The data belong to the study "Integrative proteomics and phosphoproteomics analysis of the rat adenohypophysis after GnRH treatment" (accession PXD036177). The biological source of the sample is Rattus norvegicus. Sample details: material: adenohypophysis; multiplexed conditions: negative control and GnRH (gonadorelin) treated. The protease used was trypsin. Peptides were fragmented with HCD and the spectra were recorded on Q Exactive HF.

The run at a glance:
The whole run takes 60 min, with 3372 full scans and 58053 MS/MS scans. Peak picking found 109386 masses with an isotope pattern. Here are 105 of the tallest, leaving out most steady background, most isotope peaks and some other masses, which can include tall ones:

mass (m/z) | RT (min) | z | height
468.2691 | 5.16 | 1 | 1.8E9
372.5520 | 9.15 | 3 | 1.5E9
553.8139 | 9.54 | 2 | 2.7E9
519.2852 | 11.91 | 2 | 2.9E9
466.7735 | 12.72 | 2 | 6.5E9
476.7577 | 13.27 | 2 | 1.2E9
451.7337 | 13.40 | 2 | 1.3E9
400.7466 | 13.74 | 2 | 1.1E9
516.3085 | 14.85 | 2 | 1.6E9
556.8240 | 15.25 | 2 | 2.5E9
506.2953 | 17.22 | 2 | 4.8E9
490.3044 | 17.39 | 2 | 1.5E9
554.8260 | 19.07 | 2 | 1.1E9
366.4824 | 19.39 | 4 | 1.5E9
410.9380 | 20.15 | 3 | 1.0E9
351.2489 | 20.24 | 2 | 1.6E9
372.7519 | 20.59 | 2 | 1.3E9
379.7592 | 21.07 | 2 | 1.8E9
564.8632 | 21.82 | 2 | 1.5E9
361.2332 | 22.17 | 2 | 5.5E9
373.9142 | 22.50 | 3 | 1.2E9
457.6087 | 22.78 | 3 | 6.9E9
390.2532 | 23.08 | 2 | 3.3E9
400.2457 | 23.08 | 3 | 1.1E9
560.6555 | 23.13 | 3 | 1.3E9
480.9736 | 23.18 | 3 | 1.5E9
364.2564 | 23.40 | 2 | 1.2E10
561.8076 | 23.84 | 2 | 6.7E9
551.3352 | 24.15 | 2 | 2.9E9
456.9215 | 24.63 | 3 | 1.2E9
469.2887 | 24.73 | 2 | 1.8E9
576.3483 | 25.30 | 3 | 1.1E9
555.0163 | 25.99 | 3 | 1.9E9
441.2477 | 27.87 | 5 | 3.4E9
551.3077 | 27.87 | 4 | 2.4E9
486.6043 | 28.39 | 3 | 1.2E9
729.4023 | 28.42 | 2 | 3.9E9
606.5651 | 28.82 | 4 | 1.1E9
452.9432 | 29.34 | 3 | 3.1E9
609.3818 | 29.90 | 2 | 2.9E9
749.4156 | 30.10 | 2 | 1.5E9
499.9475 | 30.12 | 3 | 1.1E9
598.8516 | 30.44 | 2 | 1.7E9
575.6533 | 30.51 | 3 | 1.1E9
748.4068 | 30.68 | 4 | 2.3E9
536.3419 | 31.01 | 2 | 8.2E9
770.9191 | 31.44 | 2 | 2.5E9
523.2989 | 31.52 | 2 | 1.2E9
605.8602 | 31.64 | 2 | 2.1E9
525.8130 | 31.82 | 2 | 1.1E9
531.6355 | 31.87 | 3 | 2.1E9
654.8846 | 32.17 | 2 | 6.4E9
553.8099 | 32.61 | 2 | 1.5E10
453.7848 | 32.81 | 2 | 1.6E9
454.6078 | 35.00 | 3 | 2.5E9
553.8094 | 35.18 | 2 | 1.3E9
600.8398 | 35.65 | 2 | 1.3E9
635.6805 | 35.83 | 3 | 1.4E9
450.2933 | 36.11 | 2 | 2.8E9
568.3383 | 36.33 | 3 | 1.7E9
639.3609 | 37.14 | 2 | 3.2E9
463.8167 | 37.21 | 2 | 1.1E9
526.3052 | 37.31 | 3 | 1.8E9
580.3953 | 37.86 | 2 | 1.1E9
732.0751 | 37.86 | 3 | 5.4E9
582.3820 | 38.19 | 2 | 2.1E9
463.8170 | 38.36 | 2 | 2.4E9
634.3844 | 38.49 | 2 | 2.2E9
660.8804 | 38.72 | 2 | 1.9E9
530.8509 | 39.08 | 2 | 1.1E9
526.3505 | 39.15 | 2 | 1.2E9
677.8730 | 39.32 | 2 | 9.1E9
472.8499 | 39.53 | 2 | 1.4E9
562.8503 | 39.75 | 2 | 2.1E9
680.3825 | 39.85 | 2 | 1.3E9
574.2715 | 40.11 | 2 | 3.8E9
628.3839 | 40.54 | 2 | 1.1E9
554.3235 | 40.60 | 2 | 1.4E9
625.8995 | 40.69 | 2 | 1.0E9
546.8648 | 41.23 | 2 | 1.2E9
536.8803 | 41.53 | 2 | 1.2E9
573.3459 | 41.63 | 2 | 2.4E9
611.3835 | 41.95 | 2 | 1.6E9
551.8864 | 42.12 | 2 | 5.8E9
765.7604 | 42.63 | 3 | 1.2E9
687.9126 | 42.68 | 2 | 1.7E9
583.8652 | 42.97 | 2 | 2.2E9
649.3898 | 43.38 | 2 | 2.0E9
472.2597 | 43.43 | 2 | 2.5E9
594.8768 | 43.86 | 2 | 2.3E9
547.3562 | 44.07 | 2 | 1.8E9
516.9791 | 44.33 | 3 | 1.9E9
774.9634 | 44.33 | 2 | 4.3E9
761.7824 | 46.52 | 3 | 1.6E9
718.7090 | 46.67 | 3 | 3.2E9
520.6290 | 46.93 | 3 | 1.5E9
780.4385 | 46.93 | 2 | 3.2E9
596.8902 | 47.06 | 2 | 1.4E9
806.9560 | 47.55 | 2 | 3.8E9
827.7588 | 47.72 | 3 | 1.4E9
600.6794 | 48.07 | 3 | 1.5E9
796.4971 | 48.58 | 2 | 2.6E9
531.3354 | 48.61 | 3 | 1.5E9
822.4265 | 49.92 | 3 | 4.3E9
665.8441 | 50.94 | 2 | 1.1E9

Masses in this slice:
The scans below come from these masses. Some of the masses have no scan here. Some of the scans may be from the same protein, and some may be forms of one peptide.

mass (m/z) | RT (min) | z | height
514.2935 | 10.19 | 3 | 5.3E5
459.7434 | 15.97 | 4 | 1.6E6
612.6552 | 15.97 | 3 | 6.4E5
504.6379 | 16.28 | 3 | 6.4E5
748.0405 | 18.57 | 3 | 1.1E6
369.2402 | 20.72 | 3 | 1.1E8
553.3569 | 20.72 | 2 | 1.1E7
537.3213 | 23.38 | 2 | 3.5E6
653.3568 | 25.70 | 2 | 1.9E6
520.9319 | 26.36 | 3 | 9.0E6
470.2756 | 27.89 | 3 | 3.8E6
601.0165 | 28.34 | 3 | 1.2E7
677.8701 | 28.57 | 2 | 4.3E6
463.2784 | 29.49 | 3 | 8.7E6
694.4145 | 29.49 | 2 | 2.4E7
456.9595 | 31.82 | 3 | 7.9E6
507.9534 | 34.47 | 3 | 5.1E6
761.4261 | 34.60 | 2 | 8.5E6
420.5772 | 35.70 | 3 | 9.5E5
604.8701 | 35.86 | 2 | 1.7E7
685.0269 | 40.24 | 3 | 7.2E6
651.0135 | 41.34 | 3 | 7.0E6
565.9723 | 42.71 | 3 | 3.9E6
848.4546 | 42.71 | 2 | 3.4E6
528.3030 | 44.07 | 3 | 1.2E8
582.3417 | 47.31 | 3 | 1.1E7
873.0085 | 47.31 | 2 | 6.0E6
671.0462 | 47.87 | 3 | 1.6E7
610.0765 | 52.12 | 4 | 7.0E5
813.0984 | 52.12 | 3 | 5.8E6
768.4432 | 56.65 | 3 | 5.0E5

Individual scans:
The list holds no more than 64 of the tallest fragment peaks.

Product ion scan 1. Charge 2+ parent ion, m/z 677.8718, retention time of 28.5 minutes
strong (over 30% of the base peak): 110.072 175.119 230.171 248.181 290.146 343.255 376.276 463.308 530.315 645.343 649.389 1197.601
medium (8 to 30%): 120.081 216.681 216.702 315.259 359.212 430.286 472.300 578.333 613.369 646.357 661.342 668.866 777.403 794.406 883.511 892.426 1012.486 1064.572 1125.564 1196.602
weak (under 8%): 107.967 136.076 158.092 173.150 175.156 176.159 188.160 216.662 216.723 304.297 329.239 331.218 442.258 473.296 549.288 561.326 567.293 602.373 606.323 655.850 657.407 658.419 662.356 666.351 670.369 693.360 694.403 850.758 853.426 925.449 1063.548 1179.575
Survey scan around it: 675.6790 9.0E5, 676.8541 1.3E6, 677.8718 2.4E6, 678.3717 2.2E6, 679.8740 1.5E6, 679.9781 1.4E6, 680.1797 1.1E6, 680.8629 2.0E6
Assignments: 376.276 y_1; 463.308 y_2; 578.333 y_3; 693.360 y_4; 794.406 y_5; 925.449 y_6; 1012.486 y_7; 343.255 b_1; 430.286 b_2; 561.326 b_3; 777.403 b_5; 892.426 b_6; 315.259 a_1; 668.866 precursor-H2O²⁺; 230.171 whole tag
Leading candidate: (tmt)-LSMTDDSK(tmt)
Reliability: confident
Close rivals: none
From: Dual E2 ubiquitin-conjugating enzyme/E3 ubiquitin-protein ligase BIRC6 (Birc6, A0A0G2JZ53)

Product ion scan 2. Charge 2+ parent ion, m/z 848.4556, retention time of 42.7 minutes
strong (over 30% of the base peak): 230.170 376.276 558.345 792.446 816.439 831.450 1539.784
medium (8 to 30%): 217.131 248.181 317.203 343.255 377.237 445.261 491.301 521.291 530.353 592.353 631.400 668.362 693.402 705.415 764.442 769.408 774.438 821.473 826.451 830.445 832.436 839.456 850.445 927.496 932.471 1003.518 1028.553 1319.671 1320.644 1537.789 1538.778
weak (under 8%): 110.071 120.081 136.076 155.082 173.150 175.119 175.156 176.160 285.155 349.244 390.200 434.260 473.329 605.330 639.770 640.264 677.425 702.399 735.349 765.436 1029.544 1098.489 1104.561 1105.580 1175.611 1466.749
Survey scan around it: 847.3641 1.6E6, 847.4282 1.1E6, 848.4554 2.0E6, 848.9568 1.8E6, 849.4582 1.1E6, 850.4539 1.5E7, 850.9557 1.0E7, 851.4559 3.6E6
Assignments: 376.276 y_1; 491.301 y_2; 592.353 y_3; 693.402 y_4; 764.442 y_5; 927.496 y_6; 1028.553 y_7; 1175.611 y_8; 1319.671 y_10; 377.237 b_1; 434.260 b_2; 521.291 b_3; 668.362 b_4; 769.408 b_5; 932.471 b_6; 1003.518 b_7; 1104.561 b_8; 1320.644 b_10; 349.244 a_1; 839.456 precursor-H2O²⁺; 120.081 immonium F; 136.076 immonium Y; 230.170 whole tag
Leading candidate: (tmt)-FGSFTYATTDK(tmt)
Reliability: confident
Close rivals: none
From: Anaphase-promoting complex subunit 4 (Anapc4, A0ABK0LM14)

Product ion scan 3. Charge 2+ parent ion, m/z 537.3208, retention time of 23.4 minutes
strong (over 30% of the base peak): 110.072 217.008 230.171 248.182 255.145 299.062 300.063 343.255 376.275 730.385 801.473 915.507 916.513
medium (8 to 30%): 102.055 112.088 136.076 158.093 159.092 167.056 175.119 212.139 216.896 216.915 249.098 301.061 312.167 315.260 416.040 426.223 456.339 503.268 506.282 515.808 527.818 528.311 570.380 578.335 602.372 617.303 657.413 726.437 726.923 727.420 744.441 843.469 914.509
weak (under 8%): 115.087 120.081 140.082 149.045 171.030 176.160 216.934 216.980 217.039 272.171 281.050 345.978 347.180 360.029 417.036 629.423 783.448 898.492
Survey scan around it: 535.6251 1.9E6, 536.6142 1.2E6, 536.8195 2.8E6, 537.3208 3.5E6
Assignments: 175.119 y_1; 272.171 y_2; 617.303 y_6; 730.385 y_7; 343.255 b_1; 456.339 b_2; 570.380 b_3; 657.413 b_4; 744.441 b_5; 801.473 b_6; 158.093 y_1-NH3; 255.145 y_2-NH3; 312.167 y_3-NH3; 726.437 b_5-H2O; 727.420 b_5-NH3; 783.448 b_6-H2O; 315.260 a_1; 629.423 a_4; 527.818 precursor-H2O²⁺; 528.311 precursor-NH3²⁺; 112.088 immonium R-NH3; 230.171 whole tag
Leading candidate: (tmt)-IINSSGPR via the M+1 peak
Reliability: probable
Close rivals: (tmt)-LLNSSGPR via the M+1 peak (unlikely)
From: TRAF-type zinc finger domain-containing protein 1 (Trafd1, Q99MM4) (or a close relative)

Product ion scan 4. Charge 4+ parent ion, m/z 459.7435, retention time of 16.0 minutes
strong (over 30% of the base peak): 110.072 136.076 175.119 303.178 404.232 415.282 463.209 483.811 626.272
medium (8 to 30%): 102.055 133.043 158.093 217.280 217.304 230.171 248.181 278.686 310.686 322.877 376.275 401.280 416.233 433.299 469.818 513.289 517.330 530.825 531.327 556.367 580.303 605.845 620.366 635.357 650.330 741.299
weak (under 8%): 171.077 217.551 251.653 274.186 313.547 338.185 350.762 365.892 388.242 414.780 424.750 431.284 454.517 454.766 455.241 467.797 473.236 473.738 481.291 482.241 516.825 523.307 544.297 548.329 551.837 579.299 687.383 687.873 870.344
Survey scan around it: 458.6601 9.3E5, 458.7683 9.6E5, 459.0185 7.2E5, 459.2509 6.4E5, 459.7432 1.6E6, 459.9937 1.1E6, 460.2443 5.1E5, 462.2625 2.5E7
Assignments: 175.119 y_1; 303.178 y_3; 463.209 y_4; 626.272 y_5; 741.299 y_6; 870.344 y_7; 350.762 b_2²⁺; 415.282 b_3²⁺; 483.811 b_4²⁺; 322.877 b_4³⁺; 548.329 b_5²⁺; 365.892 b_5³⁺; 605.845 b_6²⁺; 404.232 b_6³⁺; 687.383 b_7²⁺; 158.093 y_1-NH3; 455.241 precursor-H2O⁴⁺; 102.055 immonium E; 110.072 immonium H; 133.043 immonium C(cam); 136.076 immonium Y; 230.171 whole tag
Leading candidate: (tmt)-LK(tmt)EHEDYC(cam)GAR
Reliability: confident
Close rivals: none
From: TRAF-type zinc finger domain-containing protein 1 (Trafd1, Q99MM4)

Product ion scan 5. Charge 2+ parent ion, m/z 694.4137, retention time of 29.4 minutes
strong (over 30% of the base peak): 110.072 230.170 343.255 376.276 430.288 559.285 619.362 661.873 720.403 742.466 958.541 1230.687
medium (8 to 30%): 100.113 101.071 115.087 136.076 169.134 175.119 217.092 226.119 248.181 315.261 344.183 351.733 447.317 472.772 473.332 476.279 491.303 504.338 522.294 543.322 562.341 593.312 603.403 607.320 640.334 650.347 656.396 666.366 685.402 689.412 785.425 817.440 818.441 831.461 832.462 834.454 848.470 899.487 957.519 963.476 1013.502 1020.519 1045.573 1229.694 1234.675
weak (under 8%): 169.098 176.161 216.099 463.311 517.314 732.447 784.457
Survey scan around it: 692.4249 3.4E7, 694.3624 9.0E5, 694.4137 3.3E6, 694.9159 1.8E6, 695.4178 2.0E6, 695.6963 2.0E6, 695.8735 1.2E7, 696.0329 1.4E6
Assignments: 376.276 y_1; 504.338 y_2; 603.403 y_3; 732.447 y_4; 958.541 y_6; 1045.573 y_7; 343.255 b_1; 430.288 b_2; 785.425 b_5; 315.261 a_1; 685.402 precursor-H2O²⁺; 101.071 immonium Q; 230.170 whole tag
Leading candidate: (tmt)-LSPEEVQK(tmt)
Reliability: confident
Close rivals: none
From: Presequence translocase associated motor 16 (Pam16, A0A8I5ZMD9)

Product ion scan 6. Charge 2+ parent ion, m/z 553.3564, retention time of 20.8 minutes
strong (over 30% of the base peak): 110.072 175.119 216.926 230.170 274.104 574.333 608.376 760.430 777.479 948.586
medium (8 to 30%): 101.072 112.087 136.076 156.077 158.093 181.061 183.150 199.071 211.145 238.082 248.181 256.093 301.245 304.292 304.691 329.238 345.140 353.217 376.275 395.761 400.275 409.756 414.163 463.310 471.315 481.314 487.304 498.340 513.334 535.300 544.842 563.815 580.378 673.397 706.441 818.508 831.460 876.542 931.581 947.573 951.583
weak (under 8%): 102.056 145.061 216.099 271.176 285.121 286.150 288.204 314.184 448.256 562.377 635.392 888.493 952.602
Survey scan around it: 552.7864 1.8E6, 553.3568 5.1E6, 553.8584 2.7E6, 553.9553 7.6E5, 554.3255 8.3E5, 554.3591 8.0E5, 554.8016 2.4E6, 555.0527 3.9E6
Assignments: 175.119 y_1; 288.204 y_2; 498.340 y_4; 635.392 y_5; 706.441 y_6; 777.479 y_7; 329.238 b_1; 400.275 b_2; 471.315 b_3; 608.376 b_4; 304.691 b_4²⁺; 353.217 b_5²⁺; 818.508 b_6; 409.756 b_6²⁺; 931.581 b_7; 158.093 y_1-NH3; 271.176 y_2-NH3; 481.314 y_4-NH3; 301.245 a_1; 580.378 a_4; 544.842 precursor-NH3²⁺; 110.072 immonium H; 112.087 immonium R-NH3; 230.170 whole tag
Leading candidate: (tmt)-VAAHPILR
Reliability: confident
Close rivals: none
From: Sorting nexin (Snx6, F7FPM8)

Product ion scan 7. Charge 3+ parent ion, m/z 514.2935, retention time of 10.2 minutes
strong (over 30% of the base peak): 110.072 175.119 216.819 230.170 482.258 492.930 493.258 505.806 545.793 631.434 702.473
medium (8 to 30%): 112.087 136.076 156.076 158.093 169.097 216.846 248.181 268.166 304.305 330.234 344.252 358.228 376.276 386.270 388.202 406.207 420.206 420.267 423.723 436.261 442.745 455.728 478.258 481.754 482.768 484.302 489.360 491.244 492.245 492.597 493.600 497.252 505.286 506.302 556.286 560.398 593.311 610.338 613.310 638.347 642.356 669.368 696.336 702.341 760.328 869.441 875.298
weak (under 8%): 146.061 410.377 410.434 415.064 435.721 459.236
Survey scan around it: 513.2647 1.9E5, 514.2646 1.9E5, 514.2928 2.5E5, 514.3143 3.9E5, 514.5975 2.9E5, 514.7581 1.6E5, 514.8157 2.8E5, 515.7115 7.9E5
Assignments: 376.276 y_1; 489.360 y_2; 560.398 y_3; 631.434 y_4; 702.473 y_5; 420.267 y_6²⁺; 478.258 b_2; 702.341 b_4; 420.206 b_5²⁺; 455.728 b_6²⁺; 491.244 b_7²⁺; 638.347 b_4-CH4SO; 110.072 immonium H; 230.170 whole tag
Leading candidate: (tmt)-TM(ox)SHHAAALK(tmt)
Reliability: confident
Close rivals: none
From: Dual E2 ubiquitin-conjugating enzyme/E3 ubiquitin-protein ligase BIRC6 (Birc6, A0A0G2JZ53)

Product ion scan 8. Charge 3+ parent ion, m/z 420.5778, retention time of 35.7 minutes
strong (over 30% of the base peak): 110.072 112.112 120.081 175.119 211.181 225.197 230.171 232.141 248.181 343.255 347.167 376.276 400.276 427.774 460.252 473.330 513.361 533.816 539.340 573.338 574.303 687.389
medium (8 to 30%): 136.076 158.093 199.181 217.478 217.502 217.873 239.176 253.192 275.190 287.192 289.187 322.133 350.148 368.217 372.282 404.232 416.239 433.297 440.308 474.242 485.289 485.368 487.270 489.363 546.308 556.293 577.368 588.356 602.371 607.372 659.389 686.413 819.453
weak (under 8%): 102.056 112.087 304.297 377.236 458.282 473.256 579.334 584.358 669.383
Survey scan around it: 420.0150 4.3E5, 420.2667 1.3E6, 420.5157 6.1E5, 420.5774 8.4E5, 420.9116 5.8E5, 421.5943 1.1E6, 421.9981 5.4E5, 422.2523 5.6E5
Assignments: 175.119 y_1; 232.141 y_2; 347.167 y_3; 460.252 y_4; 573.338 y_5; 686.413 y_6; 416.239 b_2; 487.270 b_3; 574.303 b_4; 687.389 b_5; 158.093 y_1-NH3; 556.293 b_4-H2O; 669.383 b_5-H2O; 546.308 a_4; 659.389 a_5; 102.056 immonium E; 112.087 immonium R-NH3; 230.171 whole tag
Leading candidate: (tmt)-EGASILLDGR
Reliability: confident
Close rivals: none
From: Methylmalonate-semialdehyde/malonate-semialdehyde dehydrogenase [acylating], mitochondrial (Aldh6a1, Q02253)

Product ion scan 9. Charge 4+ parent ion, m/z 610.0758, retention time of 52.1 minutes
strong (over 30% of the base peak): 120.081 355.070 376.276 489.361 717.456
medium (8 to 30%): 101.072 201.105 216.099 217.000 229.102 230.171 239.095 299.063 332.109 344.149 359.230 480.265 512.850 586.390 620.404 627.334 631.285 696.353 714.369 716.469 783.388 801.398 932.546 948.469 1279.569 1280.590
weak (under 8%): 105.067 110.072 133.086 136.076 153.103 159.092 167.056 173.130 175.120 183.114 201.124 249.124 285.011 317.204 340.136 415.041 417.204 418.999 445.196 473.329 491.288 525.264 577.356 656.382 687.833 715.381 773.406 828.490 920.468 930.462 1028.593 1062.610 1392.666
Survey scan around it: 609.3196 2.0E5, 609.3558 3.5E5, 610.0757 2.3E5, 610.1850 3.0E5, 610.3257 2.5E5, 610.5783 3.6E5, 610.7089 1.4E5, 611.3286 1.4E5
Assignments: 376.276 y_1; 489.361 y_2; 620.404 y_3; 717.456 y_4; 359.230 y_4²⁺; 932.546 y_6; 317.204 b_1; 480.265 b_2; 627.334 b_3; 714.369 b_4; 801.398 b_5; 948.469 b_6; 1279.569 b_9; 1392.666 b_10; 828.490 y_5-NH3; 1028.593 y_7-NH3; 696.353 b_4-H2O; 783.388 b_5-H2O; 930.462 b_6-H2O; 773.406 a_5; 920.468 a_6; 173.130 internal IS-CO; 183.114 internal IS-H2O; 201.105 internal PM-CO; 201.124 internal IS; 216.099 internal SQ; 229.102 internal PM; 249.124 internal FT; 332.109 internal TDD; 344.149 internal DDI; 445.196 internal TDDI; 101.072 immonium Q; 120.081 immonium F; 136.076 immonium Y; 230.171 whole tag
Leading candidate: (tmt)-SYFSSFTDDIISQPMLK(tmt)
Reliability: confident
Close rivals: none
From: Mitochondrial import receptor subunit TOM70 (Tomm70, Q75Q39)

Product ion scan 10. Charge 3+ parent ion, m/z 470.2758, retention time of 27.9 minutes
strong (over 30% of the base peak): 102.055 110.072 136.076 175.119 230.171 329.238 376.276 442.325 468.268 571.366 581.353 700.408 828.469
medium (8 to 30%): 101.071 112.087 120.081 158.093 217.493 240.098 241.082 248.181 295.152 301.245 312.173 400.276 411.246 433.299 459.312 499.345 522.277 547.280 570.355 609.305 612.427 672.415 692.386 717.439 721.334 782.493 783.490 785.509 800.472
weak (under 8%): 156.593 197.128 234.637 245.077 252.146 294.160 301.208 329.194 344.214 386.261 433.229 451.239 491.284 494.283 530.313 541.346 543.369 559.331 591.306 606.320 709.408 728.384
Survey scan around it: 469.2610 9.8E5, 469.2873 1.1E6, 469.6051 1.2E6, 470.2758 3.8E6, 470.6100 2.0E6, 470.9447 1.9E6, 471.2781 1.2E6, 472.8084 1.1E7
Assignments: 175.119 y_1; 156.593 y_2²⁺; 411.246 y_3; 468.268 y_4; 234.637 y_4²⁺; 581.353 y_5; 709.408 y_6; 329.238 b_1; 442.325 b_2; 571.366 b_3; 700.408 b_4; 828.469 b_5; 158.093 y_1-NH3; 295.152 y_2-NH3; 451.239 y_4-NH3; 692.386 y_6-NH3; 301.245 a_1; 543.369 a_3; 672.415 a_4; 800.472 a_5; 101.071 immonium Q; 102.055 immonium E; 110.072 immonium H; 112.087 immonium R-NH3; 230.171 whole tag
Leading candidate: (tmt)-VLEEQIGVHR
Reliability: confident
Close rivals: none
From: Histone-lysine N-methyltransferase 2D (Kmt2d, A0A0G2JVD6)

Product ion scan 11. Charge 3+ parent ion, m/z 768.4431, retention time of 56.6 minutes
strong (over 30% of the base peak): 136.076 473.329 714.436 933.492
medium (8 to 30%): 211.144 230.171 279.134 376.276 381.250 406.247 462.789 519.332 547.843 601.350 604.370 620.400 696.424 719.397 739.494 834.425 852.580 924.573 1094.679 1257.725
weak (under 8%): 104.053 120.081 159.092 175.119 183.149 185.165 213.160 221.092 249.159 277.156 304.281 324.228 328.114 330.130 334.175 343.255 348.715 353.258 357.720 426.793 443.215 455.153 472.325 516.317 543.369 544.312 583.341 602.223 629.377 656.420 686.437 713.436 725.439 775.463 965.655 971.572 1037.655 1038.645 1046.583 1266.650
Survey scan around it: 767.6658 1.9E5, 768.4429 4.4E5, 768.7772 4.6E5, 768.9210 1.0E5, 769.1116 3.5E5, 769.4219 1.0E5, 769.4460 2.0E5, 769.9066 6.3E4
Assignments: 376.276 y_1; 473.329 y_2; 604.370 y_3; 719.397 y_4; 834.425 y_5; 933.492 y_6; 1046.583 y_7; 1266.650 y_9; 601.350 b_4; 714.436 b_5; 924.573 b_7; 1037.655 b_8; 1094.679 b_9; 583.341 b_4-H2O; 696.424 b_5-H2O; 686.437 a_5; 183.149 internal IP-CO; 185.165 internal IV-CO; 211.144 internal IP; 213.160 internal IV; 221.092 internal GY; 249.159 internal YI-CO; 277.156 internal YI; 324.228 internal IPL; 330.130 internal VDD; 334.175 internal LGY; 381.250 internal PLLG; 443.215 internal IVDD; 544.312 internal PLLGY; 104.053 immonium M; 136.076 immonium Y; 230.171 whole tag
Leading candidate: (tmt)-AQATIPLLGYIVDDMPK(tmt)
Reliability: confident
Close rivals: none
From: FYVE, RhoGEF and PH domain-containing protein 4 (Fgd4, O88387)

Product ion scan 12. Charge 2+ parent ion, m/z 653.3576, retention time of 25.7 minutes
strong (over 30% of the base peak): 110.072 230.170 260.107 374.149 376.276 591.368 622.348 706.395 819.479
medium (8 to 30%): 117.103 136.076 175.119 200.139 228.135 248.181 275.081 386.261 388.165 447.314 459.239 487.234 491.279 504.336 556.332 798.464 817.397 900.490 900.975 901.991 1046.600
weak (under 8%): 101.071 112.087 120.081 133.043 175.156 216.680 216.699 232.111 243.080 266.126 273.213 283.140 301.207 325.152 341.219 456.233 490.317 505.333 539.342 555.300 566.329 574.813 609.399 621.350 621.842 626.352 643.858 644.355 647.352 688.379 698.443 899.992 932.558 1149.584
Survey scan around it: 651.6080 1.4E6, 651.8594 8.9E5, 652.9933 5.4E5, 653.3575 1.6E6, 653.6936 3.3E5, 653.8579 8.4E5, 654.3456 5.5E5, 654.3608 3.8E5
Assignments: 376.276 y_1; 447.314 y_2; 504.336 y_3; 591.368 y_4; 706.395 y_5; 819.479 y_6; 932.558 y_7; 1046.600 y_8; 260.107 b_2; 374.149 b_3; 487.234 b_4; 688.379 y_5-H2O; 232.111 a_2; 459.239 a_4; 644.355 precursor-H2O²⁺; 200.139 internal NL-CO; 228.135 internal NL; 275.081 internal C(cam)N; 341.219 internal NLI; 388.165 internal C(cam)NL; 133.043 immonium C(cam); 230.170 whole tag
Leading candidate: VC(cam)NLIDSGAK(tmt)
Reliability: confident
Close rivals: none
From: Methylmalonate-semialdehyde/malonate-semialdehyde dehydrogenase [acylating], mitochondrial (Aldh6a1, Q02253)

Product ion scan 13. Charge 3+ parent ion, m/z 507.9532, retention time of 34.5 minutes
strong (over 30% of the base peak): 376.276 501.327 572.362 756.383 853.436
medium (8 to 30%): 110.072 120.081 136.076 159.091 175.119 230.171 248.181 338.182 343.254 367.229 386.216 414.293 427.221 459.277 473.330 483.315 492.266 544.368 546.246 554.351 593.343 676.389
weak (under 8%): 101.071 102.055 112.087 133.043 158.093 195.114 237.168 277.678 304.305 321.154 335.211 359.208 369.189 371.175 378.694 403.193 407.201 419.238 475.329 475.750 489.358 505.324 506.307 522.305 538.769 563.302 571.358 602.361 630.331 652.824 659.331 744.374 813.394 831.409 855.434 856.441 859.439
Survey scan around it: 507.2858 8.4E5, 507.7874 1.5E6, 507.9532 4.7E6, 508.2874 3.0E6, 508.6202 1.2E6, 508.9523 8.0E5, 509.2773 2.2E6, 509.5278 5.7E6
Assignments: 175.119 y_1; 386.216 y_4; 546.246 y_5; 659.331 y_6; 756.383 y_7; 378.694 y_7²⁺; 853.436 y_8; 427.221 y_8²⁺; 475.750 y_9²⁺; 343.254 b_1; 414.293 b_2; 501.327 b_3; 572.362 b_4; 158.093 y_1-NH3; 369.189 y_4-NH3; 483.315 b_3-H2O; 554.351 b_4-H2O; 473.330 a_3; 544.368 a_4; 195.114 internal PP; 371.175 internal PLC(cam); 112.087 immonium R-NH3; 133.043 immonium C(cam); 230.171 whole tag
Leading candidate: (tmt)-LASAPPPLC(cam)PGGR
Reliability: confident
Close rivals: none
From: 5'-3' exonuclease PLD3 (Pld3, Q5FVH2)

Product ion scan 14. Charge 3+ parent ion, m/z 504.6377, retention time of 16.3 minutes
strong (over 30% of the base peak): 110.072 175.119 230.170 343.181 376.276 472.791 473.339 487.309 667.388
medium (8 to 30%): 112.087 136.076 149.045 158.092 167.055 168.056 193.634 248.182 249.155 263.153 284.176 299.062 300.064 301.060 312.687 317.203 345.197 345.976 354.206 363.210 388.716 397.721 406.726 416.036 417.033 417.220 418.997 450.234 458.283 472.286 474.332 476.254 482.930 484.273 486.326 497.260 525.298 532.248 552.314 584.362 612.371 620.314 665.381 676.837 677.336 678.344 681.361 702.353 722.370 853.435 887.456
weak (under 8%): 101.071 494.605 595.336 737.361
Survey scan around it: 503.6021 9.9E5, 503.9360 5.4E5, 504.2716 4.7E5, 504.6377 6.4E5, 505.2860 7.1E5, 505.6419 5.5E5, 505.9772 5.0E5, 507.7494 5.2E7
Assignments: 376.276 y_1; 525.298 b_3; 263.153 b_3²⁺; 312.687 b_4²⁺; 363.210 b_5²⁺; 406.726 b_6²⁺; 584.362 y_3-NH3; 354.206 b_5-H2O²⁺; 397.721 b_6-H2O²⁺; 101.071 immonium Q; 110.072 immonium H; 230.170 whole tag
Leading candidate: (tmt)-GTHVTSVQPK(tmt)
Reliability: possible
Close rivals: none
From: Histone-lysine N-methyltransferase 2D (Kmt2d, A0A0G2JVD6), if the peptide is right

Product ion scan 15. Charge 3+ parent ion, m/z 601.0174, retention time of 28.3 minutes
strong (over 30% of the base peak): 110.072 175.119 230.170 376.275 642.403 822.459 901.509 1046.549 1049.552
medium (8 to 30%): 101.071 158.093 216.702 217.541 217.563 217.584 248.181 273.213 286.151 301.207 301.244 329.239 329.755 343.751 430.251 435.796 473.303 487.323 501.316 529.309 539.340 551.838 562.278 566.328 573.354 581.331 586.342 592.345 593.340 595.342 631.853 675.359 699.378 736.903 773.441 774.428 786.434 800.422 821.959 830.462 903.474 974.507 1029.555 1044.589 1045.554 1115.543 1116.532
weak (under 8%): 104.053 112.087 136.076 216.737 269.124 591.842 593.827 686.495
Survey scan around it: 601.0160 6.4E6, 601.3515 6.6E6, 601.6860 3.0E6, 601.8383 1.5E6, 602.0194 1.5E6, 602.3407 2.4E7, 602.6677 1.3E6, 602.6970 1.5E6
Assignments: 376.275 y_1; 539.340 y_2; 699.378 y_3; 800.422 y_4; 1115.543 y_7; 736.903 y_8²⁺; 329.239 b_1; 686.495 b_2; 343.751 b_2²⁺; 435.796 b_4²⁺; 501.316 b_5²⁺; 551.838 b_6²⁺; 631.853 b_7²⁺; 301.244 a_1; 595.342 precursor-NH3³⁺; 104.053 immonium M; 136.076 immonium Y; 230.170 whole tag
Leading candidate: (tmt)-VK(tmt)PSMTC(cam)YK(tmt)
Reliability: confident
Close rivals: none
From: Methylmalonate-semialdehyde/malonate-semialdehyde dehydrogenase [acylating], mitochondrial (Aldh6a1, Q02253)

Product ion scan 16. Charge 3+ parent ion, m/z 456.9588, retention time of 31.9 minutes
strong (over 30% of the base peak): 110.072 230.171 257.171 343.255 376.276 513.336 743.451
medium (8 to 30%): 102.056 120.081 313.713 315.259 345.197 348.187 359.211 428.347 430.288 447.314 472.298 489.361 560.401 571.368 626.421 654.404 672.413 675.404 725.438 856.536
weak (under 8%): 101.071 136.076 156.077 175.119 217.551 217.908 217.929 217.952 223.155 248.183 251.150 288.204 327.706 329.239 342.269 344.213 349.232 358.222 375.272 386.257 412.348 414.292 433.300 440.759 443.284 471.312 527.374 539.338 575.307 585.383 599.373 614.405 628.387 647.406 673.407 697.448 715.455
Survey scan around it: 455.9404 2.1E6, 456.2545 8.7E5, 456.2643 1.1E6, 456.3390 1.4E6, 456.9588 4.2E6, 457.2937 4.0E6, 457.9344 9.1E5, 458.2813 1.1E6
Assignments: 376.276 y_1; 513.336 y_2; 257.171 y_2²⁺; 626.421 y_3; 313.713 y_3²⁺; 349.232 y_4²⁺; 359.211 b_1; 472.298 b_2; 571.368 b_3; 672.413 b_4; 743.451 b_5; 856.536 b_6; 654.404 b_4-H2O; 725.438 b_5-H2O; 715.455 a_5; 223.155 internal LH-CO; 251.150 internal LH; 102.056 immonium E; 110.072 immonium H; 230.171 whole tag
Leading candidate: (tmt)-ELVTALHK(tmt)
Reliability: confident
Close rivals: none
From: Histone-lysine N-methyltransferase 2D (Kmt2d, A0A0G2JVD6)

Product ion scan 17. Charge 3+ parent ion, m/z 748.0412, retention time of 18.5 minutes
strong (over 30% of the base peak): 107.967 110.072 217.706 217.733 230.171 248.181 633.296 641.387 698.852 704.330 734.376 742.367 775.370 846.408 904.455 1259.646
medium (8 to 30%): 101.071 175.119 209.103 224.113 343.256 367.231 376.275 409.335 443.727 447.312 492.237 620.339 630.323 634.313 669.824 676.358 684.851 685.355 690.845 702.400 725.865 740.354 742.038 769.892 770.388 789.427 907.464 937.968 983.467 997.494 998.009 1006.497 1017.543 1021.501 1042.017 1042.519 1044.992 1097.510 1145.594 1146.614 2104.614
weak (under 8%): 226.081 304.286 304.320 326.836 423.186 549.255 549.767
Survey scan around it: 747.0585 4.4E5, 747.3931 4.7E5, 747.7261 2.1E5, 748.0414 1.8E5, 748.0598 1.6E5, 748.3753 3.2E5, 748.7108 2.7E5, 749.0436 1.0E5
Assignments: 175.119 y_1; 633.296 y_6; 704.330 y_7; 775.370 y_8; 846.408 y_9; 983.467 y_10; 492.237 y_10²⁺; 1097.510 y_11; 549.255 y_11²⁺; 669.824 y_13²⁺; 343.256 b_1; 702.400 b_6; 789.427 b_7; 904.455 b_8; 1017.543 b_9; 1145.594 b_10; 1259.646 b_11; 698.852 b_12²⁺; 734.376 b_13²⁺; 769.892 b_14²⁺; 725.865 b_13-NH3²⁺; 742.038 precursor-H2O³⁺; 742.367 precursor-NH3³⁺; 209.103 internal HA; 101.071 immonium Q; 110.072 immonium H; 230.171 whole tag; 770.388 b_14²⁺+i
Leading candidate: (tmt)-LSGASGSDLQNHAAAGSGQER
Reliability: confident
Close rivals: none
From: Histone-lysine N-methyltransferase 2D (Kmt2d, A0A0G2JVD6)

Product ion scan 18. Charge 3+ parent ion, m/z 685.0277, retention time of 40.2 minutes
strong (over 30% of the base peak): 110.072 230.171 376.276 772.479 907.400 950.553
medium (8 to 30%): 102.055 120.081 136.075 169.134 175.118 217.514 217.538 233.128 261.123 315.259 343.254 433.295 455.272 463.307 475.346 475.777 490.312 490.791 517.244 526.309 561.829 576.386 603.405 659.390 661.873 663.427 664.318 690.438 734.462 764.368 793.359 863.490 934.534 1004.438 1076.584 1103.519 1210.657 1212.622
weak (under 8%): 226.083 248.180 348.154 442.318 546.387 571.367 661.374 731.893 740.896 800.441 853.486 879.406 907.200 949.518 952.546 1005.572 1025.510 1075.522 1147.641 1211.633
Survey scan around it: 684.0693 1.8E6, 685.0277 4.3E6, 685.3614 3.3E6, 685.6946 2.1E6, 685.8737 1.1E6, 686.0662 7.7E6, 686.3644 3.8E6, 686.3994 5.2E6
Assignments: 376.276 y_1; 475.346 y_2; 546.387 y_3; 603.405 y_4; 690.438 y_5; 853.486 y_6; 950.553 y_7; 475.777 y_7²⁺; 517.244 b_3; 664.318 b_4; 793.359 b_5; 907.400 b_6; 1004.438 b_7; 1103.519 b_8; 879.406 a_6; 1075.522 a_8; 233.128 internal PY-CO; 261.123 internal PY; 348.154 internal PYS; 102.055 immonium E; 120.081 immonium F; 136.075 immonium Y; 230.171 whole tag
Leading candidate: (tmt)-DGDFENPVPYSGAVK(tmt)
Reliability: confident
Close rivals: none
From: Endoplasmic reticulum resident protein 29 (Erp29, P52555)

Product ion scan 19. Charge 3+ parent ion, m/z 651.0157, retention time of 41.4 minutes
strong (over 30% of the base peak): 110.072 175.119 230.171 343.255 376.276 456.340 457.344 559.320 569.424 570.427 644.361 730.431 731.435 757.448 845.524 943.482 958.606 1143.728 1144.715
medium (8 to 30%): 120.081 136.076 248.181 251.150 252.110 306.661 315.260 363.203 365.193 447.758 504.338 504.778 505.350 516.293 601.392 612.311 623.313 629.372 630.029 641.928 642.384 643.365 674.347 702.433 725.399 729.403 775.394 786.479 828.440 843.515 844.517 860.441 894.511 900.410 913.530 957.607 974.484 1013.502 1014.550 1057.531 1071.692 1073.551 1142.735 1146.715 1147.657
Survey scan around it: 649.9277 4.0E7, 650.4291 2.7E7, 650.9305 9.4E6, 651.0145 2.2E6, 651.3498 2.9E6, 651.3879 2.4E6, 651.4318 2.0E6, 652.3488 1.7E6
Assignments: 175.119 y_1; 559.320 y_5; 674.347 y_6; 775.394 y_7; 943.482 y_9; 1057.531 y_10; 644.361 b_3; 757.448 b_4; 894.511 b_5; 447.758 b_5²⁺; 504.778 b_6²⁺; 860.441 b_13²⁺; 365.193 internal IHN; 110.072 immonium H; 230.171 whole tag
Leading candidate: (tmt)-WIDIHNPATN(deam)EVVGR
Reliability: probable
Close rivals: none
From: Methylmalonate-semialdehyde/malonate-semialdehyde dehydrogenase [acylating], mitochondrial (Aldh6a1, Q02253)

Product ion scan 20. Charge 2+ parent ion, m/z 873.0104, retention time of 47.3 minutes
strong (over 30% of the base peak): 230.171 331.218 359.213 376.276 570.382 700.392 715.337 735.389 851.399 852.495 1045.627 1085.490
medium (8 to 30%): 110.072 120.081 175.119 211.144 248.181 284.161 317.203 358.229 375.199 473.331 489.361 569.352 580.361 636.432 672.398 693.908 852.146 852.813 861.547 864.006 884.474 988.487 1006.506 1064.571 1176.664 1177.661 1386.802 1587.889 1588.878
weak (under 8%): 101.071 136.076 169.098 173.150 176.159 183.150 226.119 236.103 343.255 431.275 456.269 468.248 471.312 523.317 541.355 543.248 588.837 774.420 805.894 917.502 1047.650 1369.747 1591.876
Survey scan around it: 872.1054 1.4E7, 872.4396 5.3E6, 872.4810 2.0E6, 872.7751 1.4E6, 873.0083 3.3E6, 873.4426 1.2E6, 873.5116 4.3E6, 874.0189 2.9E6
Assignments: 376.276 y_1; 489.361 y_2; 636.432 y_3; 861.547 y_5; 431.275 y_5²⁺; 1045.627 y_7; 523.317 y_7²⁺; 1176.664 y_8; 588.837 y_8²⁺; 1386.802 y_10; 693.908 y_10²⁺; 359.213 b_1; 456.269 b_2; 569.352 b_3; 700.392 b_4; 884.474 b_6; 1369.747 b_10; 331.218 a_1; 541.355 a_3; 672.398 a_4; 864.006 precursor-H2O²⁺; 183.150 internal PL-CO; 211.144 internal PL; 226.119 internal PQ; 101.071 immonium Q; 120.081 immonium F; 230.171 whole tag
Leading candidate: (tmt)-EPLMPSPQFIK(tmt)
Reliability: confident
Close rivals: none
From: Mitochondrial import receptor subunit TOM70 (Tomm70, Q75Q39)
Probable second peptide in the scan: (tmt)-YDVGAPSSITISLPGTDPQDAER, charge 3, m/z 873.45; its peaks: 175.119 y_1; 375.199 y_3; 715.337 y_6; 735.389 b_5; 1006.506 b_8; 1085.490 y_10

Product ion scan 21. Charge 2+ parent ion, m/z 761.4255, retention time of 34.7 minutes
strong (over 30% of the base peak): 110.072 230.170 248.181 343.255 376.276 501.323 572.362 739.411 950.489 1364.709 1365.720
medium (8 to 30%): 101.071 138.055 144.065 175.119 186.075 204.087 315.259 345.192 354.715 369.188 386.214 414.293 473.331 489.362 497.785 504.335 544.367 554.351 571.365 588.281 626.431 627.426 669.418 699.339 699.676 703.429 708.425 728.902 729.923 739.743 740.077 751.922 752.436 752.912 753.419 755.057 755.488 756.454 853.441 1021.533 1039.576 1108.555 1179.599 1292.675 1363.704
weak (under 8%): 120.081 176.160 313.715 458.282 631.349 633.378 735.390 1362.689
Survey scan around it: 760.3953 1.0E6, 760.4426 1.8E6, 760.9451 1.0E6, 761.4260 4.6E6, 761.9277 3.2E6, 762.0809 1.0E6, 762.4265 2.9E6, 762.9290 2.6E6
The same neutral mass as scan 13, at another charge and at about the same time. Shared peaks include scan 13's b_1, b_2, b_3, b_4, y_1, y_4 and y_8.
Assignments: 175.119 y_1; 386.214 y_4; 853.441 y_8; 950.489 y_9; 1021.533 y_10; 1108.555 y_11; 1179.599 y_12; 343.255 b_1; 414.293 b_2; 501.323 b_3; 572.362 b_4; 669.418 b_5; 369.188 y_4-NH3; 554.351 b_4-H2O; 315.259 a_1; 473.331 a_3; 544.367 a_4; 752.912 precursor-NH3²⁺; 230.170 whole tag; 753.419 precursor-NH3²⁺+i
Leading candidate: (tmt)-LASAPPPLC(cam)PGGR
Reliability: confident
Close rivals: none
From: 5'-3' exonuclease PLD3 (Pld3, Q5FVH2)

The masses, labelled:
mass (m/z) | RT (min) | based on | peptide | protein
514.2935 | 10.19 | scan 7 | (tmt)-TM(ox)SHHAAALK(tmt) | Birc6
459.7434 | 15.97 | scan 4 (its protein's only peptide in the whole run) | (tmt)-LK(tmt)EHEDYC(cam)GAR | Trafd1 (rests on one peptide)
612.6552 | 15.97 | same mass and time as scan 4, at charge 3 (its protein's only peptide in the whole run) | (tmt)-LK(tmt)EHEDYC(cam)GAR | Trafd1 (rests on one peptide)
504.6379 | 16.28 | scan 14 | (tmt)-GTHVTSVQPK(tmt) (only a guess) | Kmt2d, if the peptide is right
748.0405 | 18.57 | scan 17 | (tmt)-LSGASGSDLQNHAAAGSGQER | Kmt2d
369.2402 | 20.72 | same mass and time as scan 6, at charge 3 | (tmt)-VAAHPILR | Snx6
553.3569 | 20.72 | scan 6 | (tmt)-VAAHPILR | Snx6
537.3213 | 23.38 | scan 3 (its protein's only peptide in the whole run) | (tmt)-IINSSGPR via the M+1 peak | Trafd1 (or a close relative) (rests on one peptide)
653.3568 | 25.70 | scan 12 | VC(cam)NLIDSGAK(tmt) | Aldh6a1
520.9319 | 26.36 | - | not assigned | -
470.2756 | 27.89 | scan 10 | (tmt)-VLEEQIGVHR | Kmt2d
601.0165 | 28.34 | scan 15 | (tmt)-VK(tmt)PSMTC(cam)YK(tmt) | Aldh6a1
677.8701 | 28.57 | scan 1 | (tmt)-LSMTDDSK(tmt) | Birc6
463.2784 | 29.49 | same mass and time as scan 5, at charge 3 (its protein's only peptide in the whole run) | (tmt)-LSPEEVQK(tmt) | Pam16 (rests on one peptide)
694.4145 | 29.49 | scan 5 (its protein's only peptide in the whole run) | (tmt)-LSPEEVQK(tmt) | Pam16 (rests on one peptide)
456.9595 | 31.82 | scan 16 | (tmt)-ELVTALHK(tmt) | Kmt2d
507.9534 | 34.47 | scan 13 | (tmt)-LASAPPPLC(cam)PGGR | Pld3
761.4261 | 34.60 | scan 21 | (tmt)-LASAPPPLC(cam)PGGR | Pld3
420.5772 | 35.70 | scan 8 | (tmt)-EGASILLDGR | Aldh6a1
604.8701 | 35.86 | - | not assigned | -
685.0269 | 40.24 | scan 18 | (tmt)-DGDFENPVPYSGAVK(tmt) | Erp29
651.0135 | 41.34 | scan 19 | (tmt)-WIDIHNPATN(deam)EVVGR | Aldh6a1
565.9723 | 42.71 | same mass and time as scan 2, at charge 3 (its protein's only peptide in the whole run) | (tmt)-FGSFTYATTDK(tmt) | Anapc4 (rests on one peptide)
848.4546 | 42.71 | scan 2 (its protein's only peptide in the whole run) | (tmt)-FGSFTYATTDK(tmt) | Anapc4 (rests on one peptide)
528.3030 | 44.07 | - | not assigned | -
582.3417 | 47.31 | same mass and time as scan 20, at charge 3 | (tmt)-EPLMPSPQFIK(tmt) | Tomm70
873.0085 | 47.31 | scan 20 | (tmt)-EPLMPSPQFIK(tmt) | Tomm70
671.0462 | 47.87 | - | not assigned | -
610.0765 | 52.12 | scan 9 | (tmt)-SYFSSFTDDIISQPMLK(tmt) | Tomm70
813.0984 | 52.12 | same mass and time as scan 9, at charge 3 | (tmt)-SYFSSFTDDIISQPMLK(tmt) | Tomm70
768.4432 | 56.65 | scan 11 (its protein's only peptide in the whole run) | (tmt)-AQATIPLLGYIVDDMPK(tmt) | Fgd4 (rests on one peptide)

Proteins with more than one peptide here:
- Scans 1 and 7: 2 peptides of Dual E2 ubiquitin-conjugating enzyme/E3 ubiquitin-protein ligase BIRC6 (Birc6, A0A0G2JZ53). These scans cover residues 3667-3674 and 4881-4890 of its 4949 residues.
- Scans 3 and 4: 2 peptides of TRAF-type zinc finger domain-containing protein 1 (Trafd1, Q99MM4). These scans cover residues 102-112 and 464-471 of its 576 residues. 1 of the peptides could also come from a close relative.
- Scans 8, 12, 15 and 19: 4 peptides of Methylmalonate-semialdehyde/malonate-semialdehyde dehydrogenase [acylating], mitochondrial (Aldh6a1, Q02253). These scans cover residues 56-70, 367-386 and 407-415 of its 535 residues.
- Scans 9 and 20: 2 peptides of Mitochondrial import receptor subunit TOM70 (Tomm70, Q75Q39). These scans cover residues 250-277 of its 610 residues.
- Scans 10, 16 and 17: 3 peptides of Histone-lysine N-methyltransferase 2D (Kmt2d, A0A0G2JVD6). These scans cover residues 1773-1780, 3438-3458 and 3503-3512 of its 5544 residues. Scan 14 may belong here too.